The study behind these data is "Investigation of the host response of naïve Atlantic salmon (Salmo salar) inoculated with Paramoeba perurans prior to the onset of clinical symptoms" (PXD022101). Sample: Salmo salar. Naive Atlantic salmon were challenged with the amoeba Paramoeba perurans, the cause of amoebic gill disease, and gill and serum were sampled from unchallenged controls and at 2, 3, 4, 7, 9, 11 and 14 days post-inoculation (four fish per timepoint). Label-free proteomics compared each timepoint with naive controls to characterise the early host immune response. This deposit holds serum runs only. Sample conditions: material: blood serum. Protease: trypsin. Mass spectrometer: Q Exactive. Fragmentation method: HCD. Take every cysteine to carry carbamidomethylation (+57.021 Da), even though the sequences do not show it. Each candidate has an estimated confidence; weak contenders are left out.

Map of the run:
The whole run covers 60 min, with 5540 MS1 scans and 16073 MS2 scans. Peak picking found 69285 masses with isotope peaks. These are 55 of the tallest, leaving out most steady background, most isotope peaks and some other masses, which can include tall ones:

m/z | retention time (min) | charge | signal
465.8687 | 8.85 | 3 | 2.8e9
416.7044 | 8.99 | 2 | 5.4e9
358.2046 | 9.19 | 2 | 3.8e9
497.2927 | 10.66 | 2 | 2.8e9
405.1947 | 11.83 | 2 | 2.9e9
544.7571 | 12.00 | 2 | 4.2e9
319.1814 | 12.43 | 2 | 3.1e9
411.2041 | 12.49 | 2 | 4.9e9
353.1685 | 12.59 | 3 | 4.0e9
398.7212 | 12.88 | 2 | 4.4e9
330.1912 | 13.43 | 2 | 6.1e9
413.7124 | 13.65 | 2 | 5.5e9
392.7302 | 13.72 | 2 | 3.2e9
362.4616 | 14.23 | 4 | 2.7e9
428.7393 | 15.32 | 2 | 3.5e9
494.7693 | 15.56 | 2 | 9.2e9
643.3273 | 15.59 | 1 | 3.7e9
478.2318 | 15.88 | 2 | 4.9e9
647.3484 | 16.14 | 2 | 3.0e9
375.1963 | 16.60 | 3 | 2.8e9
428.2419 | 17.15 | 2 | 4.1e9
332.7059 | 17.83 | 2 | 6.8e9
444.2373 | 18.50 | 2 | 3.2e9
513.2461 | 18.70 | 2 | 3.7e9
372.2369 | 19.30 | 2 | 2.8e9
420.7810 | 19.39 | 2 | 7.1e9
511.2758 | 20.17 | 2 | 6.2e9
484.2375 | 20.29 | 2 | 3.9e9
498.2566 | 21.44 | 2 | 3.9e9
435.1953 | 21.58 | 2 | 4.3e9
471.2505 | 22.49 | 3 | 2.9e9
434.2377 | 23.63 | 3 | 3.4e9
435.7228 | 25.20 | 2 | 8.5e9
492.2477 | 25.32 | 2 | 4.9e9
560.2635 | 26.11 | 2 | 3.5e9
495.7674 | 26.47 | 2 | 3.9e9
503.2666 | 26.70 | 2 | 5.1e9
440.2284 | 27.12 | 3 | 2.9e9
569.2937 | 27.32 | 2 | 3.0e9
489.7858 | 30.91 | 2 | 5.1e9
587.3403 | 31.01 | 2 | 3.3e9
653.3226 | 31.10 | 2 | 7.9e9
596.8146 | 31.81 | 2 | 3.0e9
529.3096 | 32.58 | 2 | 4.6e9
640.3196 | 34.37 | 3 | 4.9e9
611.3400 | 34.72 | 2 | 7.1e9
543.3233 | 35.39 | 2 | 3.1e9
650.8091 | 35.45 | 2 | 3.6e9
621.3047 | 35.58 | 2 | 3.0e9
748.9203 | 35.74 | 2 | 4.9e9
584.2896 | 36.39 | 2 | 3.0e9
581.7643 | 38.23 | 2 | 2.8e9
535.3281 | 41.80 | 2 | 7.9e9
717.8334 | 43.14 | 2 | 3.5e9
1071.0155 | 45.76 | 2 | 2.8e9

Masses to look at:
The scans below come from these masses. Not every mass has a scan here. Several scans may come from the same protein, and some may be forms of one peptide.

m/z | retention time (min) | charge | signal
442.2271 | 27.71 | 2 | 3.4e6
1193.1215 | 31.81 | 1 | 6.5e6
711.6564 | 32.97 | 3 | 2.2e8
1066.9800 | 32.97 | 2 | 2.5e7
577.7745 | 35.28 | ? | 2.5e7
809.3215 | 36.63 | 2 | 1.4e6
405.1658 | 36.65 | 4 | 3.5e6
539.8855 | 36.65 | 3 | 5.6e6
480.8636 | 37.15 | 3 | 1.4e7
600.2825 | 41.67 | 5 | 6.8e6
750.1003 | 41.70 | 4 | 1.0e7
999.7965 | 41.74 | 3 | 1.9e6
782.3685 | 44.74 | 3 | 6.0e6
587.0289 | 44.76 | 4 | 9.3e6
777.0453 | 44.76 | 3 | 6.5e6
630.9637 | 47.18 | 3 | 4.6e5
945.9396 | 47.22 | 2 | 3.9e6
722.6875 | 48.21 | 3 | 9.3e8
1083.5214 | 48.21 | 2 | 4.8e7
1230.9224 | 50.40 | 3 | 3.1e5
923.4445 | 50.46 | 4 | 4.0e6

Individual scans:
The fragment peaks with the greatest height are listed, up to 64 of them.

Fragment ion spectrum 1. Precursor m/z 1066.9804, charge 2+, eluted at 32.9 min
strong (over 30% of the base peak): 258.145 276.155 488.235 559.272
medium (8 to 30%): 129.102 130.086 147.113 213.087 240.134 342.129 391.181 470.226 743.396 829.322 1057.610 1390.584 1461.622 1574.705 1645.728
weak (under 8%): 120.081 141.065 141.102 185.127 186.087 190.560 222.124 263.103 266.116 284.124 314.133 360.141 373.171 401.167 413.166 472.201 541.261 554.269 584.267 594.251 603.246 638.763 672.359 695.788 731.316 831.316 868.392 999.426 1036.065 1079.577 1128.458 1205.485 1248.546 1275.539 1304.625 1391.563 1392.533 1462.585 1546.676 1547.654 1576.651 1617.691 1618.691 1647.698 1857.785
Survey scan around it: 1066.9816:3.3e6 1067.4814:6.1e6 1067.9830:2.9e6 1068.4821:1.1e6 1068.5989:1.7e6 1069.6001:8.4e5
Interpretation: ANPDRCDGIEFDAIAPDEK
Match probability: 99%
Peaks accounted for: 120.081 F immonium; 129.102 y_1-H2O; 130.086 y_1-NH3; 147.113 y_1; 185.127 internal AI; 186.087 b_2; 213.087 internal PD; 258.145 y_2-H2O; 263.103 internal FD; 266.116 b_3-NH3; 276.155 y_2; 284.124 internal APD; 342.129 internal PDE; 373.171 y_3-H2O; 391.181 y_3; 413.166 internal APDE; 470.226 y_4-H2O; 488.235 y_4; 541.261 y_5-H2O; 554.269 b_5; 559.272 y_5; 672.359 y_6; 695.788 b_12++; 731.316 b_13++; 743.396 y_7; 829.322 b_7; 868.392 y_15++; 999.426 b_9; 1128.458 b_10; 1275.539 b_11; 1304.625 y_12; 1390.584 b_12; 1461.622 b_13; 1574.705 b_14; 1645.728 b_15; 1857.785 b_17

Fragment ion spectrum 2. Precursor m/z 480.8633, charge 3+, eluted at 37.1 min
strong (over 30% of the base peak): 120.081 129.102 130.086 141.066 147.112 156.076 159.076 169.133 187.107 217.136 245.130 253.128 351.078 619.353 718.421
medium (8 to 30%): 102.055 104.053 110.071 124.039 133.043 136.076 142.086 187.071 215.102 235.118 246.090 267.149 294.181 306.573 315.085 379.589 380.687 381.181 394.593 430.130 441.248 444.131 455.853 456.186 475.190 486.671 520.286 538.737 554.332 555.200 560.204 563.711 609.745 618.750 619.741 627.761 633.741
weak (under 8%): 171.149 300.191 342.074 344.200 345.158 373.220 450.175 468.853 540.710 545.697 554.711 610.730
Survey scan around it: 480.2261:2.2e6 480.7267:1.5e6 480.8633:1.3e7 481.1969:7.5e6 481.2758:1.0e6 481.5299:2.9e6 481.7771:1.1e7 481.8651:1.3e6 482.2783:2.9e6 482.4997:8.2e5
Interpretation: GECNSDSVLFFK with a calcium ion in place of two protons (+37.947 Da) (unlocalised)
Match probability: 40%
Alternatives: something unlisted [60%]
Peaks accounted for: 102.055 E immonium; 120.081 F immonium; 129.102 y_1-H2O; 130.086 y_1-NH3; 133.043 C(cam) immonium; 147.112 y_1; 159.076 a_2; 187.071 b_2; 294.181 y_2; 300.191 internal SVL; 441.248 y_3; 475.190 precursor-NH3+++; 538.737 y_9-H2O++; 554.332 y_4; 618.750 y_10-H2O++; 627.761 y_10++

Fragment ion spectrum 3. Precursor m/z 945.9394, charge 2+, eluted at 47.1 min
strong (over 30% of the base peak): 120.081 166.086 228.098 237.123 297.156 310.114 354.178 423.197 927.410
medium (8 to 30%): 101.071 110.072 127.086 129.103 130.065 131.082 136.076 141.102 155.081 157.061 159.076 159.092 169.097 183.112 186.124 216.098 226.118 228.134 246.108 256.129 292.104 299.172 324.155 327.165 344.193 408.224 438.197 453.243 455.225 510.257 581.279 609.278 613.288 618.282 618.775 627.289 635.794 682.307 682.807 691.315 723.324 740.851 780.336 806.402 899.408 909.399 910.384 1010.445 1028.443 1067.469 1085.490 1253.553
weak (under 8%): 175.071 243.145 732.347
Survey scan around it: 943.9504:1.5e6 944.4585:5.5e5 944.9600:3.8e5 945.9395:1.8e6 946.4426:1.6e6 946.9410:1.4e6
Interpretation: GDHLWNGFTGPAQVSSAF
Match probability: 99%
Peaks accounted for: 101.071 Q immonium; 110.072 H immonium; 120.081 F immonium; 127.086 internal GP-CO; 131.082 internal TG-CO; 141.102 internal PA-CO; 155.081 internal GP; 157.061 internal SS-H2O; 159.076 internal TG; 159.092 W immonium; 166.086 y_1; 169.097 internal PA; 175.071 internal SS; 226.118 internal GPA; 228.098 internal SSA-H2O; 228.134 internal QV; 237.123 y_2; 246.108 internal SSA; 256.129 internal TGP; 292.104 b_3-H2O; 297.156 internal PAQ; 299.172 internal AQV; 310.114 b_3; 324.155 y_3; 327.165 internal TGPA; 354.178 internal GPAQ; 423.197 b_4; 510.257 y_5; 581.279 a_5; 609.278 b_5; 618.282 b_12-H2O++; 618.775 b_12-NH3++; 627.289 b_12++; 682.307 b_13-H2O++; 682.807 b_13-NH3++; 691.315 b_13++; 723.324 b_6; 732.347 b_14-NH3++; 740.851 b_14++; 780.336 b_7; 806.402 y_8; 909.399 b_8-H2O; 910.384 b_8-NH3; 927.410 b_8; 1010.445 b_9-H2O; 1067.469 b_10-H2O; 1085.490 b_10; 1253.553 b_12

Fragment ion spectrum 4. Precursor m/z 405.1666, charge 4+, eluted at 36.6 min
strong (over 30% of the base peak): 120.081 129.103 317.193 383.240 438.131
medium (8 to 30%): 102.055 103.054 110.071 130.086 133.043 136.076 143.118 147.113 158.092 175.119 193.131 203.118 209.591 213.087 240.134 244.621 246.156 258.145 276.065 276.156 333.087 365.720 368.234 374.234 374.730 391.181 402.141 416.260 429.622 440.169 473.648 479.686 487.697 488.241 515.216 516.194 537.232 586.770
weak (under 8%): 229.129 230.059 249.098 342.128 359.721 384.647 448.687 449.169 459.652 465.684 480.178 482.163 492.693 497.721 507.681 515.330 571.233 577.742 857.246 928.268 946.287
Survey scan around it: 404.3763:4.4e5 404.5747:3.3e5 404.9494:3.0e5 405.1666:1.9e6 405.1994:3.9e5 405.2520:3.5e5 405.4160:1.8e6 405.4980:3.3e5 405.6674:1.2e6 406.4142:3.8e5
Against scan 1, the neutral mass is about 515.31 Da lighter. The peaks in common include that scan's y_1, y_2, y_3 and y_4.
Interpretation: CDGIEFDAIAPDEK with a calcium ion in place of two protons (+37.947 Da) (unlocalised)
Match probability: 90%
Peaks accounted for: 102.055 E immonium; 120.081 F immonium; 129.103 y_1-H2O; 130.086 y_1-NH3; 133.043 a_1; 147.113 y_1; 244.621 y_4++; 258.145 y_2-H2O; 276.065 b_2; 276.156 y_2; 333.087 b_3; 342.128 internal PDE; 391.181 y_3; 440.169 y_8-NH3++; 448.687 y_8++; 488.241 y_4; 577.742 y_10-H2O++; 857.246 b_7-H2O; 946.287 b_8

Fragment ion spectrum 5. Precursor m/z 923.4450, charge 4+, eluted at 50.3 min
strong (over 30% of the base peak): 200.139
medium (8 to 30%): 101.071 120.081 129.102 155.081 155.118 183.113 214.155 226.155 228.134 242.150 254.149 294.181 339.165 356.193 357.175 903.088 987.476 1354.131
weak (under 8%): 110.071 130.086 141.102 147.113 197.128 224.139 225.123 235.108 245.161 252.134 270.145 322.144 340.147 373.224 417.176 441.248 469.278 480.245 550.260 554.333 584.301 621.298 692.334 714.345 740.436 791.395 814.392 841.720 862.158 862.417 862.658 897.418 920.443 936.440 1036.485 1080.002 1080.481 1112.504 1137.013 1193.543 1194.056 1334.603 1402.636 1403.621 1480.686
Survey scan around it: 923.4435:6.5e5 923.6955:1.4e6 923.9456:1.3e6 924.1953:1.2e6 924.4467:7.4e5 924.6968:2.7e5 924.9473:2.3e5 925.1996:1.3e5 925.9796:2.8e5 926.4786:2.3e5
Interpretation: NIQLDFPGVPSHLDAAVECPKGECNSDSVLFFK
Match probability: 99%
Peaks accounted for: 101.071 Q immonium; 110.071 H immonium; 120.081 F immonium; 129.102 y_1-H2O; 130.086 y_1-NH3; 147.113 y_1; 155.081 internal PG; 197.128 internal VP; 200.139 a_2; 214.155 internal IQ-CO; 226.155 internal PK; 228.134 b_2; 242.150 internal IQ; 254.149 internal PGV; 294.181 y_2; 339.165 b_3-NH3; 356.193 b_3; 357.175 internal QLD; 417.176 internal DFPG; 441.248 y_3; 469.278 b_4; 550.260 internal PSHLD; 554.333 y_4; 584.301 b_5; 621.298 internal PSHLDA; 714.345 b_6-NH3; 740.436 y_6; 814.392 y_14++; 841.720 y_22+++; 903.088 y_24+++; 987.476 y_27+++; 1036.485 y_28+++; 1137.013 y_20++; 1193.543 y_21++; 1354.131 y_24++; 1402.636 y_12; 1480.686 y_27++

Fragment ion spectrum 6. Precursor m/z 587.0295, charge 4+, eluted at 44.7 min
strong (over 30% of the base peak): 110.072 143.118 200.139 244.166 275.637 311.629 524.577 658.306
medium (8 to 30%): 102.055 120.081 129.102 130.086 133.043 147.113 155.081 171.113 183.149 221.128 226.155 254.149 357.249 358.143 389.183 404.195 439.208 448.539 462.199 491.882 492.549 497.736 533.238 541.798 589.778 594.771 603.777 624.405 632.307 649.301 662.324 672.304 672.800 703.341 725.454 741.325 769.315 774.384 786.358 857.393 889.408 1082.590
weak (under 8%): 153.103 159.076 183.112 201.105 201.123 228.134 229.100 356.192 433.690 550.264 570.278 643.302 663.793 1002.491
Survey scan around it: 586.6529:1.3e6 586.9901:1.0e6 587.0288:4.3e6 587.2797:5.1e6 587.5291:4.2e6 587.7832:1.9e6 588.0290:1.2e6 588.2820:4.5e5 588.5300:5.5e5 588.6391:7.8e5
Compared with scan 5, this peptide measures about 1345.66 Da lighter. The peaks in common include that scan's b_2, b_3 and y_1.
Interpretation: NIQLDFPGVPSHLDAAVECPK + a calcium ion in place of two protons (+37.947 Da) (site open)
Match probability: 90%
Peaks accounted for: 102.055 E immonium; 110.072 H immonium; 120.081 F immonium; 129.102 y_1-H2O; 130.086 y_1-NH3; 133.043 C(cam) immonium; 147.113 y_1; 200.139 a_2; 226.155 y_2-H2O; 228.134 b_2; 244.166 y_2; 254.149 internal PGV; 356.192 b_3; 404.195 y_3; 533.238 y_4; 550.264 internal PSHLD; 570.278 y_10++; 632.307 y_5; 662.324 y_12++; 663.793 b_12-NH3++; 672.304 b_12++; 703.341 y_6; 741.325 a_6; 769.315 b_6; 774.384 y_7; 786.358 b_14++; 857.393 b_16++; 889.408 y_8; 1002.491 y_9

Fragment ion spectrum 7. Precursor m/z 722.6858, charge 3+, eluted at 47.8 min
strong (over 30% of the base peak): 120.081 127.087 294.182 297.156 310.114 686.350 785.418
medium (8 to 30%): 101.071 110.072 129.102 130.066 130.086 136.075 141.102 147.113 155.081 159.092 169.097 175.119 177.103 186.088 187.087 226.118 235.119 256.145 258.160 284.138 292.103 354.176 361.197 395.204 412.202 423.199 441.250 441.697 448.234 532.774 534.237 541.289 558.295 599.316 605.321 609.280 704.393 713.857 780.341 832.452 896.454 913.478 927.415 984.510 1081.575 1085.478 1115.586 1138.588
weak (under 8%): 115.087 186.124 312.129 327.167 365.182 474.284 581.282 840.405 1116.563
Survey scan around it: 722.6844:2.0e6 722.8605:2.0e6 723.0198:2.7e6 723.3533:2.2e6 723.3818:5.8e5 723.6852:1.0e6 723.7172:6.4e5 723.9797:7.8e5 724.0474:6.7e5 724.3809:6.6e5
Compared with scan 3, this peptide measures about 275.17 Da heavier. The peaks in common include scan 3's b_3, b_4, b_5, b_7, b_8 and b_10. Moved by the same mass: scan 3's y_1 to 441.250 (y_3 here), y_3 to 599.316 (y_5 here), y_5 to 785.418 (y_7 here), y_8 to 1081.575 (y_10 here).
Interpretation: GDHLWNGFTGPAQVSSAFFK
Match probability: 99%
Peaks accounted for: 101.071 Q immonium; 110.072 H immonium; 120.081 F immonium; 127.087 internal GP-CO; 129.102 y_1-H2O; 130.086 y_1-NH3; 141.102 internal PA-CO; 147.113 y_1; 155.081 internal GP; 159.092 W immonium; 169.097 internal PA; 226.118 internal GPA; 292.103 b_3-H2O; 294.182 y_2; 297.156 internal PAQ; 310.114 b_3; 327.167 internal TGPA; 354.176 internal GPAQ; 395.204 a_4; 423.199 b_4; 441.250 y_3; 448.234 y_8-H2O++; 532.774 y_10-NH3++; 534.237 b_10-H2O++; 541.289 y_10++; 581.282 a_5; 599.316 y_5; 609.280 b_5; 686.350 y_6; 713.857 y_14-NH3++; 780.341 b_7; 785.418 y_7; 896.454 y_8-NH3; 913.478 y_8; 927.415 b_8; 984.510 y_9; 1081.575 y_10; 1085.478 b_10; 1138.588 y_11
Likely co-fragmented peptide: QGGSPWQVMIWR (2+, m/z 722.86): 175.119 y_1; 186.088 b_2; 361.197 y_2; 474.284 y_3; 605.321 y_4; 704.393 y_5; 832.452 y_6; 840.405 b_8; 1115.586 y_8

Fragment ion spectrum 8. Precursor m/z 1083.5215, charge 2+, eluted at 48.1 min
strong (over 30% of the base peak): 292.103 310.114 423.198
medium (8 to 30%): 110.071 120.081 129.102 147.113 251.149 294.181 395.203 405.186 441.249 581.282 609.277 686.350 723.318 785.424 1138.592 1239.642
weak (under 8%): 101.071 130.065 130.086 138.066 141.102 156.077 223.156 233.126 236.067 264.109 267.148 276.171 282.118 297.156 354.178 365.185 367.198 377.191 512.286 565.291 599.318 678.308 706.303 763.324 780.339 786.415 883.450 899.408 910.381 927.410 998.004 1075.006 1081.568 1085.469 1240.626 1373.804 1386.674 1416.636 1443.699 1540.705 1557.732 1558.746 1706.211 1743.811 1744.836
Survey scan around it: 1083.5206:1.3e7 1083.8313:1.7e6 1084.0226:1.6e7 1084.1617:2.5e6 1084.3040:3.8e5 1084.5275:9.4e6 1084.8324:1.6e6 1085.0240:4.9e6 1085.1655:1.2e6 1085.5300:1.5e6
The same neutral mass as scan 7, at another charge and at about the same time. Shared peaks include that scan's y_1, y_2, y_3, y_5, y_6, y_7, y_10 and y_11.
Interpretation: GDHLWNGFTGPAQVSSAFFK
Match probability: 99%
Peaks accounted for: 101.071 Q immonium; 110.071 H immonium; 120.081 F immonium; 129.102 y_1-H2O; 130.086 y_1-NH3; 147.113 y_1; 223.156 internal HL-CO; 251.149 internal HL; 276.171 y_2-H2O; 282.118 a_3; 292.103 b_3-H2O; 294.181 y_2; 297.156 internal PAQ; 310.114 b_3; 354.178 internal GPAQ; 395.203 a_4; 405.186 b_4-H2O; 423.198 b_4; 441.249 y_3; 512.286 y_4; 581.282 a_5; 599.318 y_5; 609.277 b_5; 686.350 y_6; 723.318 b_6; 780.339 b_7; 785.424 y_7; 910.381 b_8-NH3; 927.410 b_8; 1075.006 precursor-NH3++; 1081.568 y_10; 1085.469 b_10; 1138.592 y_11; 1239.642 y_12

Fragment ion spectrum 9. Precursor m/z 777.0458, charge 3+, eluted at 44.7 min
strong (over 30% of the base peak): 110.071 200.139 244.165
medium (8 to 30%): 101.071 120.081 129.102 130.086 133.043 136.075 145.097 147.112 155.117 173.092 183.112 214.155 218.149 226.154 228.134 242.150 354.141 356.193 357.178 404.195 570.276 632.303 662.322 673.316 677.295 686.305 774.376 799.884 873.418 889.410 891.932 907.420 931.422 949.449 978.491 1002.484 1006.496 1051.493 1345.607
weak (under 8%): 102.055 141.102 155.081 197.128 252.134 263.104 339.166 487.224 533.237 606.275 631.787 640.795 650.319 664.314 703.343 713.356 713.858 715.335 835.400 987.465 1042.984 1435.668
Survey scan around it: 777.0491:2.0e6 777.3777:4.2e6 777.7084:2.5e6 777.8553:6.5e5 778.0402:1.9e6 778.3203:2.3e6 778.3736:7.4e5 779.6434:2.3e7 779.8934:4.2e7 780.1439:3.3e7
Compared with scan 6, the neutral mass is about 15.97 Da lighter. The peaks in common include scan 6's y_4, y_5, y_6, y_7, y_8, y_9, y_10++ and y_12++. Shifted by that mass, divided by the ion's charge: scan 6's b_12++ to 664.314.
Interpretation: NIQLDFPGVPSHLDAAVECPK and a sodium ion in place of a proton (+21.982 Da), position not fixed by the fragments
Match probability: 90%
Peaks accounted for: 101.071 Q immonium; 102.055 E immonium; 110.071 H immonium; 120.081 F immonium; 129.102 y_1-H2O; 130.086 y_1-NH3; 133.043 C(cam) immonium; 147.112 y_1; 155.081 internal PG; 197.128 internal VP; 200.139 a_2; 214.155 internal IQ-CO; 226.154 y_2-H2O; 228.134 b_2; 242.150 internal IQ; 244.165 y_2; 339.166 b_3-NH3; 356.193 b_3; 357.178 internal DAAV; 404.195 y_3; 533.237 y_4; 570.276 y_10++; 606.275 b_5; 632.303 y_5; 662.322 y_12++; 664.314 b_12++; 686.305 y_6-NH3; 703.343 y_6; 774.376 y_7; 889.410 y_8; 907.420 b_8; 987.465 y_18++; 1002.484 y_9; 1006.496 b_9; 1042.984 y_19-NH3++; 1051.493 y_19++

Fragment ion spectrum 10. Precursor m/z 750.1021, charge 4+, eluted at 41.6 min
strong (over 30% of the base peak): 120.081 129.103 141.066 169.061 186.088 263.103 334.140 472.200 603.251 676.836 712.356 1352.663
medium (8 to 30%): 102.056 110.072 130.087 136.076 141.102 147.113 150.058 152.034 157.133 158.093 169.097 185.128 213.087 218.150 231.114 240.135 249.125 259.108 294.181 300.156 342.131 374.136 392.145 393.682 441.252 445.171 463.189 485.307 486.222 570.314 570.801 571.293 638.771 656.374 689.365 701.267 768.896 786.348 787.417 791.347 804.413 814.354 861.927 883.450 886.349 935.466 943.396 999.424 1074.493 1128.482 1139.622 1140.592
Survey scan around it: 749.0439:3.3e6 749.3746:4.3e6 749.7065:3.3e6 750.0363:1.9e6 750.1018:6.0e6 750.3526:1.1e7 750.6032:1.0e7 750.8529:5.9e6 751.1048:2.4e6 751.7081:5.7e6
Relative to scan 1, this peptide measures about 864.43 Da heavier. The peaks in common include that scan's b_2, b_9, b_10 and y_1. Moved by the same mass: scan 1's y_2 to 1140.592 (y_9 here), y_4 to 1352.663 (y_11 here).
Interpretation: ANPDRCDGIEFDAIAPDEKGHTFFFK
Match probability: 99%
Peaks accounted for: 102.056 E immonium; 110.072 H immonium; 120.081 F immonium; 129.103 y_1-H2O; 130.087 y_1-NH3; 141.102 internal AP-CO; 147.113 y_1; 157.133 internal AI-CO; 158.093 a_2; 169.061 b_2-NH3; 169.097 internal AP; 185.128 internal AI; 186.088 b_2; 213.087 internal PD; 231.114 internal TF-H2O; 249.125 internal TF; 263.103 internal FD; 294.181 y_2; 300.156 internal GIE; 334.140 internal FDA; 342.131 internal PDE; 374.136 internal EFD-H2O; 392.145 internal EFD; 441.252 y_3; 570.801 y_9++; 571.293 y_4-NH3; 676.836 y_11++; 689.365 y_5; 701.267 internal PDRCDG; 712.356 y_12++; 768.896 y_13++; 804.413 y_14++; 814.354 b_15-H2O++; 861.927 y_15++; 883.450 y_7; 886.349 b_8; 935.466 y_16++; 999.424 b_9; 1128.482 b_10; 1140.592 y_9; 1352.663 y_11

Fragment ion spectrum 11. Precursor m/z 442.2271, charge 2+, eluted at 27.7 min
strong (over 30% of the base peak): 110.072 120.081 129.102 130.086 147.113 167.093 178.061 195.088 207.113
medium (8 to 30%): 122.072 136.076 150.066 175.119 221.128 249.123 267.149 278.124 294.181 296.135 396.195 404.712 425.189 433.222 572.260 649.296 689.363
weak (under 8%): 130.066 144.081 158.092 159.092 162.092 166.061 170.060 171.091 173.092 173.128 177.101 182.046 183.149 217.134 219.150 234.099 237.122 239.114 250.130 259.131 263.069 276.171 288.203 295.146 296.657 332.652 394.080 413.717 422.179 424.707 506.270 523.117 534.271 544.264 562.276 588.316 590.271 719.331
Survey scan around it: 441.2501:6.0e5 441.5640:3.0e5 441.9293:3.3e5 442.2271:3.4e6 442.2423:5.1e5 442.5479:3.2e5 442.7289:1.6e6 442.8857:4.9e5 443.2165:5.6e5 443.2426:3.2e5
Relative to scan 10, this peptide measures about 2113.94 Da lighter. Shared peaks include that scan's y_1, y_2 and y_5.
Interpretation: GHTFFFK
Match probability: 99%
Peaks accounted for: 110.072 H immonium; 120.081 F immonium; 129.102 y_1-H2O; 130.086 y_1-NH3; 147.113 y_1; 167.093 a_2; 195.088 b_2; 221.128 internal TF-CO; 239.114 internal HT; 249.123 internal TF; 267.149 internal FF-CO; 276.171 y_2-H2O; 278.124 b_3-H2O; 294.181 y_2; 295.146 internal FF; 296.135 b_3; 396.195 internal TFF; 404.712 y_6-H2O++; 413.717 y_6++; 425.189 b_4-H2O; 433.222 precursor-H2O++; 562.276 a_5; 572.260 b_5-H2O; 588.316 y_4; 590.271 b_5; 689.363 y_5; 719.331 b_6-H2O

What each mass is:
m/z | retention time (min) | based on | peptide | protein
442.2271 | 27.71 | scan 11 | GHTFFFK | hpxb
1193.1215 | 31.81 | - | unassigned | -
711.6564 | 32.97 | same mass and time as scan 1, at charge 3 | ANPDRCDGIEFDAIAPDEK | hpxb
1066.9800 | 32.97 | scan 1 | ANPDRCDGIEFDAIAPDEK | hpxb
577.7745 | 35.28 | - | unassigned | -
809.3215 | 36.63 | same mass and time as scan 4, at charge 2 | CDGIEFDAIAPDEK with a calcium ion in place of two protons (+37.947 Da) (unlocalised) | hpxb
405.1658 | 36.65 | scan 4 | CDGIEFDAIAPDEK + a calcium ion in place of two protons (+37.947 Da) (site open) | hpxb
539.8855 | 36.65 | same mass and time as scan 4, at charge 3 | CDGIEFDAIAPDEK and a calcium ion in place of two protons (+37.947 Da), position not fixed by the fragments | hpxb
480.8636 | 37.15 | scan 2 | GECNSDSVLFFK + a calcium ion in place of two protons (+37.947 Da) (site open) (only a guess) | hpxb, if the peptide is right
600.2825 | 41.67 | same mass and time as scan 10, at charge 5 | ANPDRCDGIEFDAIAPDEKGHTFFFK | hpxb
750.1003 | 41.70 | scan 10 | ANPDRCDGIEFDAIAPDEKGHTFFFK | hpxb
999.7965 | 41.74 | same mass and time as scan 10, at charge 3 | ANPDRCDGIEFDAIAPDEKGHTFFFK | hpxb
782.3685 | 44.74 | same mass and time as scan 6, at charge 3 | NIQLDFPGVPSHLDAAVECPK, carrying a calcium ion in place of two protons (+37.947 Da) at an undetermined site | hpxb
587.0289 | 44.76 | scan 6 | NIQLDFPGVPSHLDAAVECPK plus a calcium ion in place of two protons (+37.947 Da), site not determined | hpxb
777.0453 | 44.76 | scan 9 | NIQLDFPGVPSHLDAAVECPK plus a sodium ion in place of a proton (+21.982 Da), site not determined | hpxb
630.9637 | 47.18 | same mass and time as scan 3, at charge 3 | GDHLWNGFTGPAQVSSAF | hpxb
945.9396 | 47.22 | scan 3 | GDHLWNGFTGPAQVSSAF | hpxb
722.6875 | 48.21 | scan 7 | GDHLWNGFTGPAQVSSAFFK | hpxb
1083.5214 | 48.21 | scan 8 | GDHLWNGFTGPAQVSSAFFK | hpxb
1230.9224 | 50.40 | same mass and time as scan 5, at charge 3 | NIQLDFPGVPSHLDAAVECPKGECNSDSVLFFK | hpxb
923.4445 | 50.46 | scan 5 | NIQLDFPGVPSHLDAAVECPKGECNSDSVLFFK | hpxb

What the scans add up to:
- Scans 1, 3, 4, 5, 6, 7, 8, 9, 10 and 11: 8 peptides of Hemopexin (hpxb, A0A1S3MVQ2). These scans cover residues 43-88 and 140-172 of its 440 residues. Scan 2 may belong here too.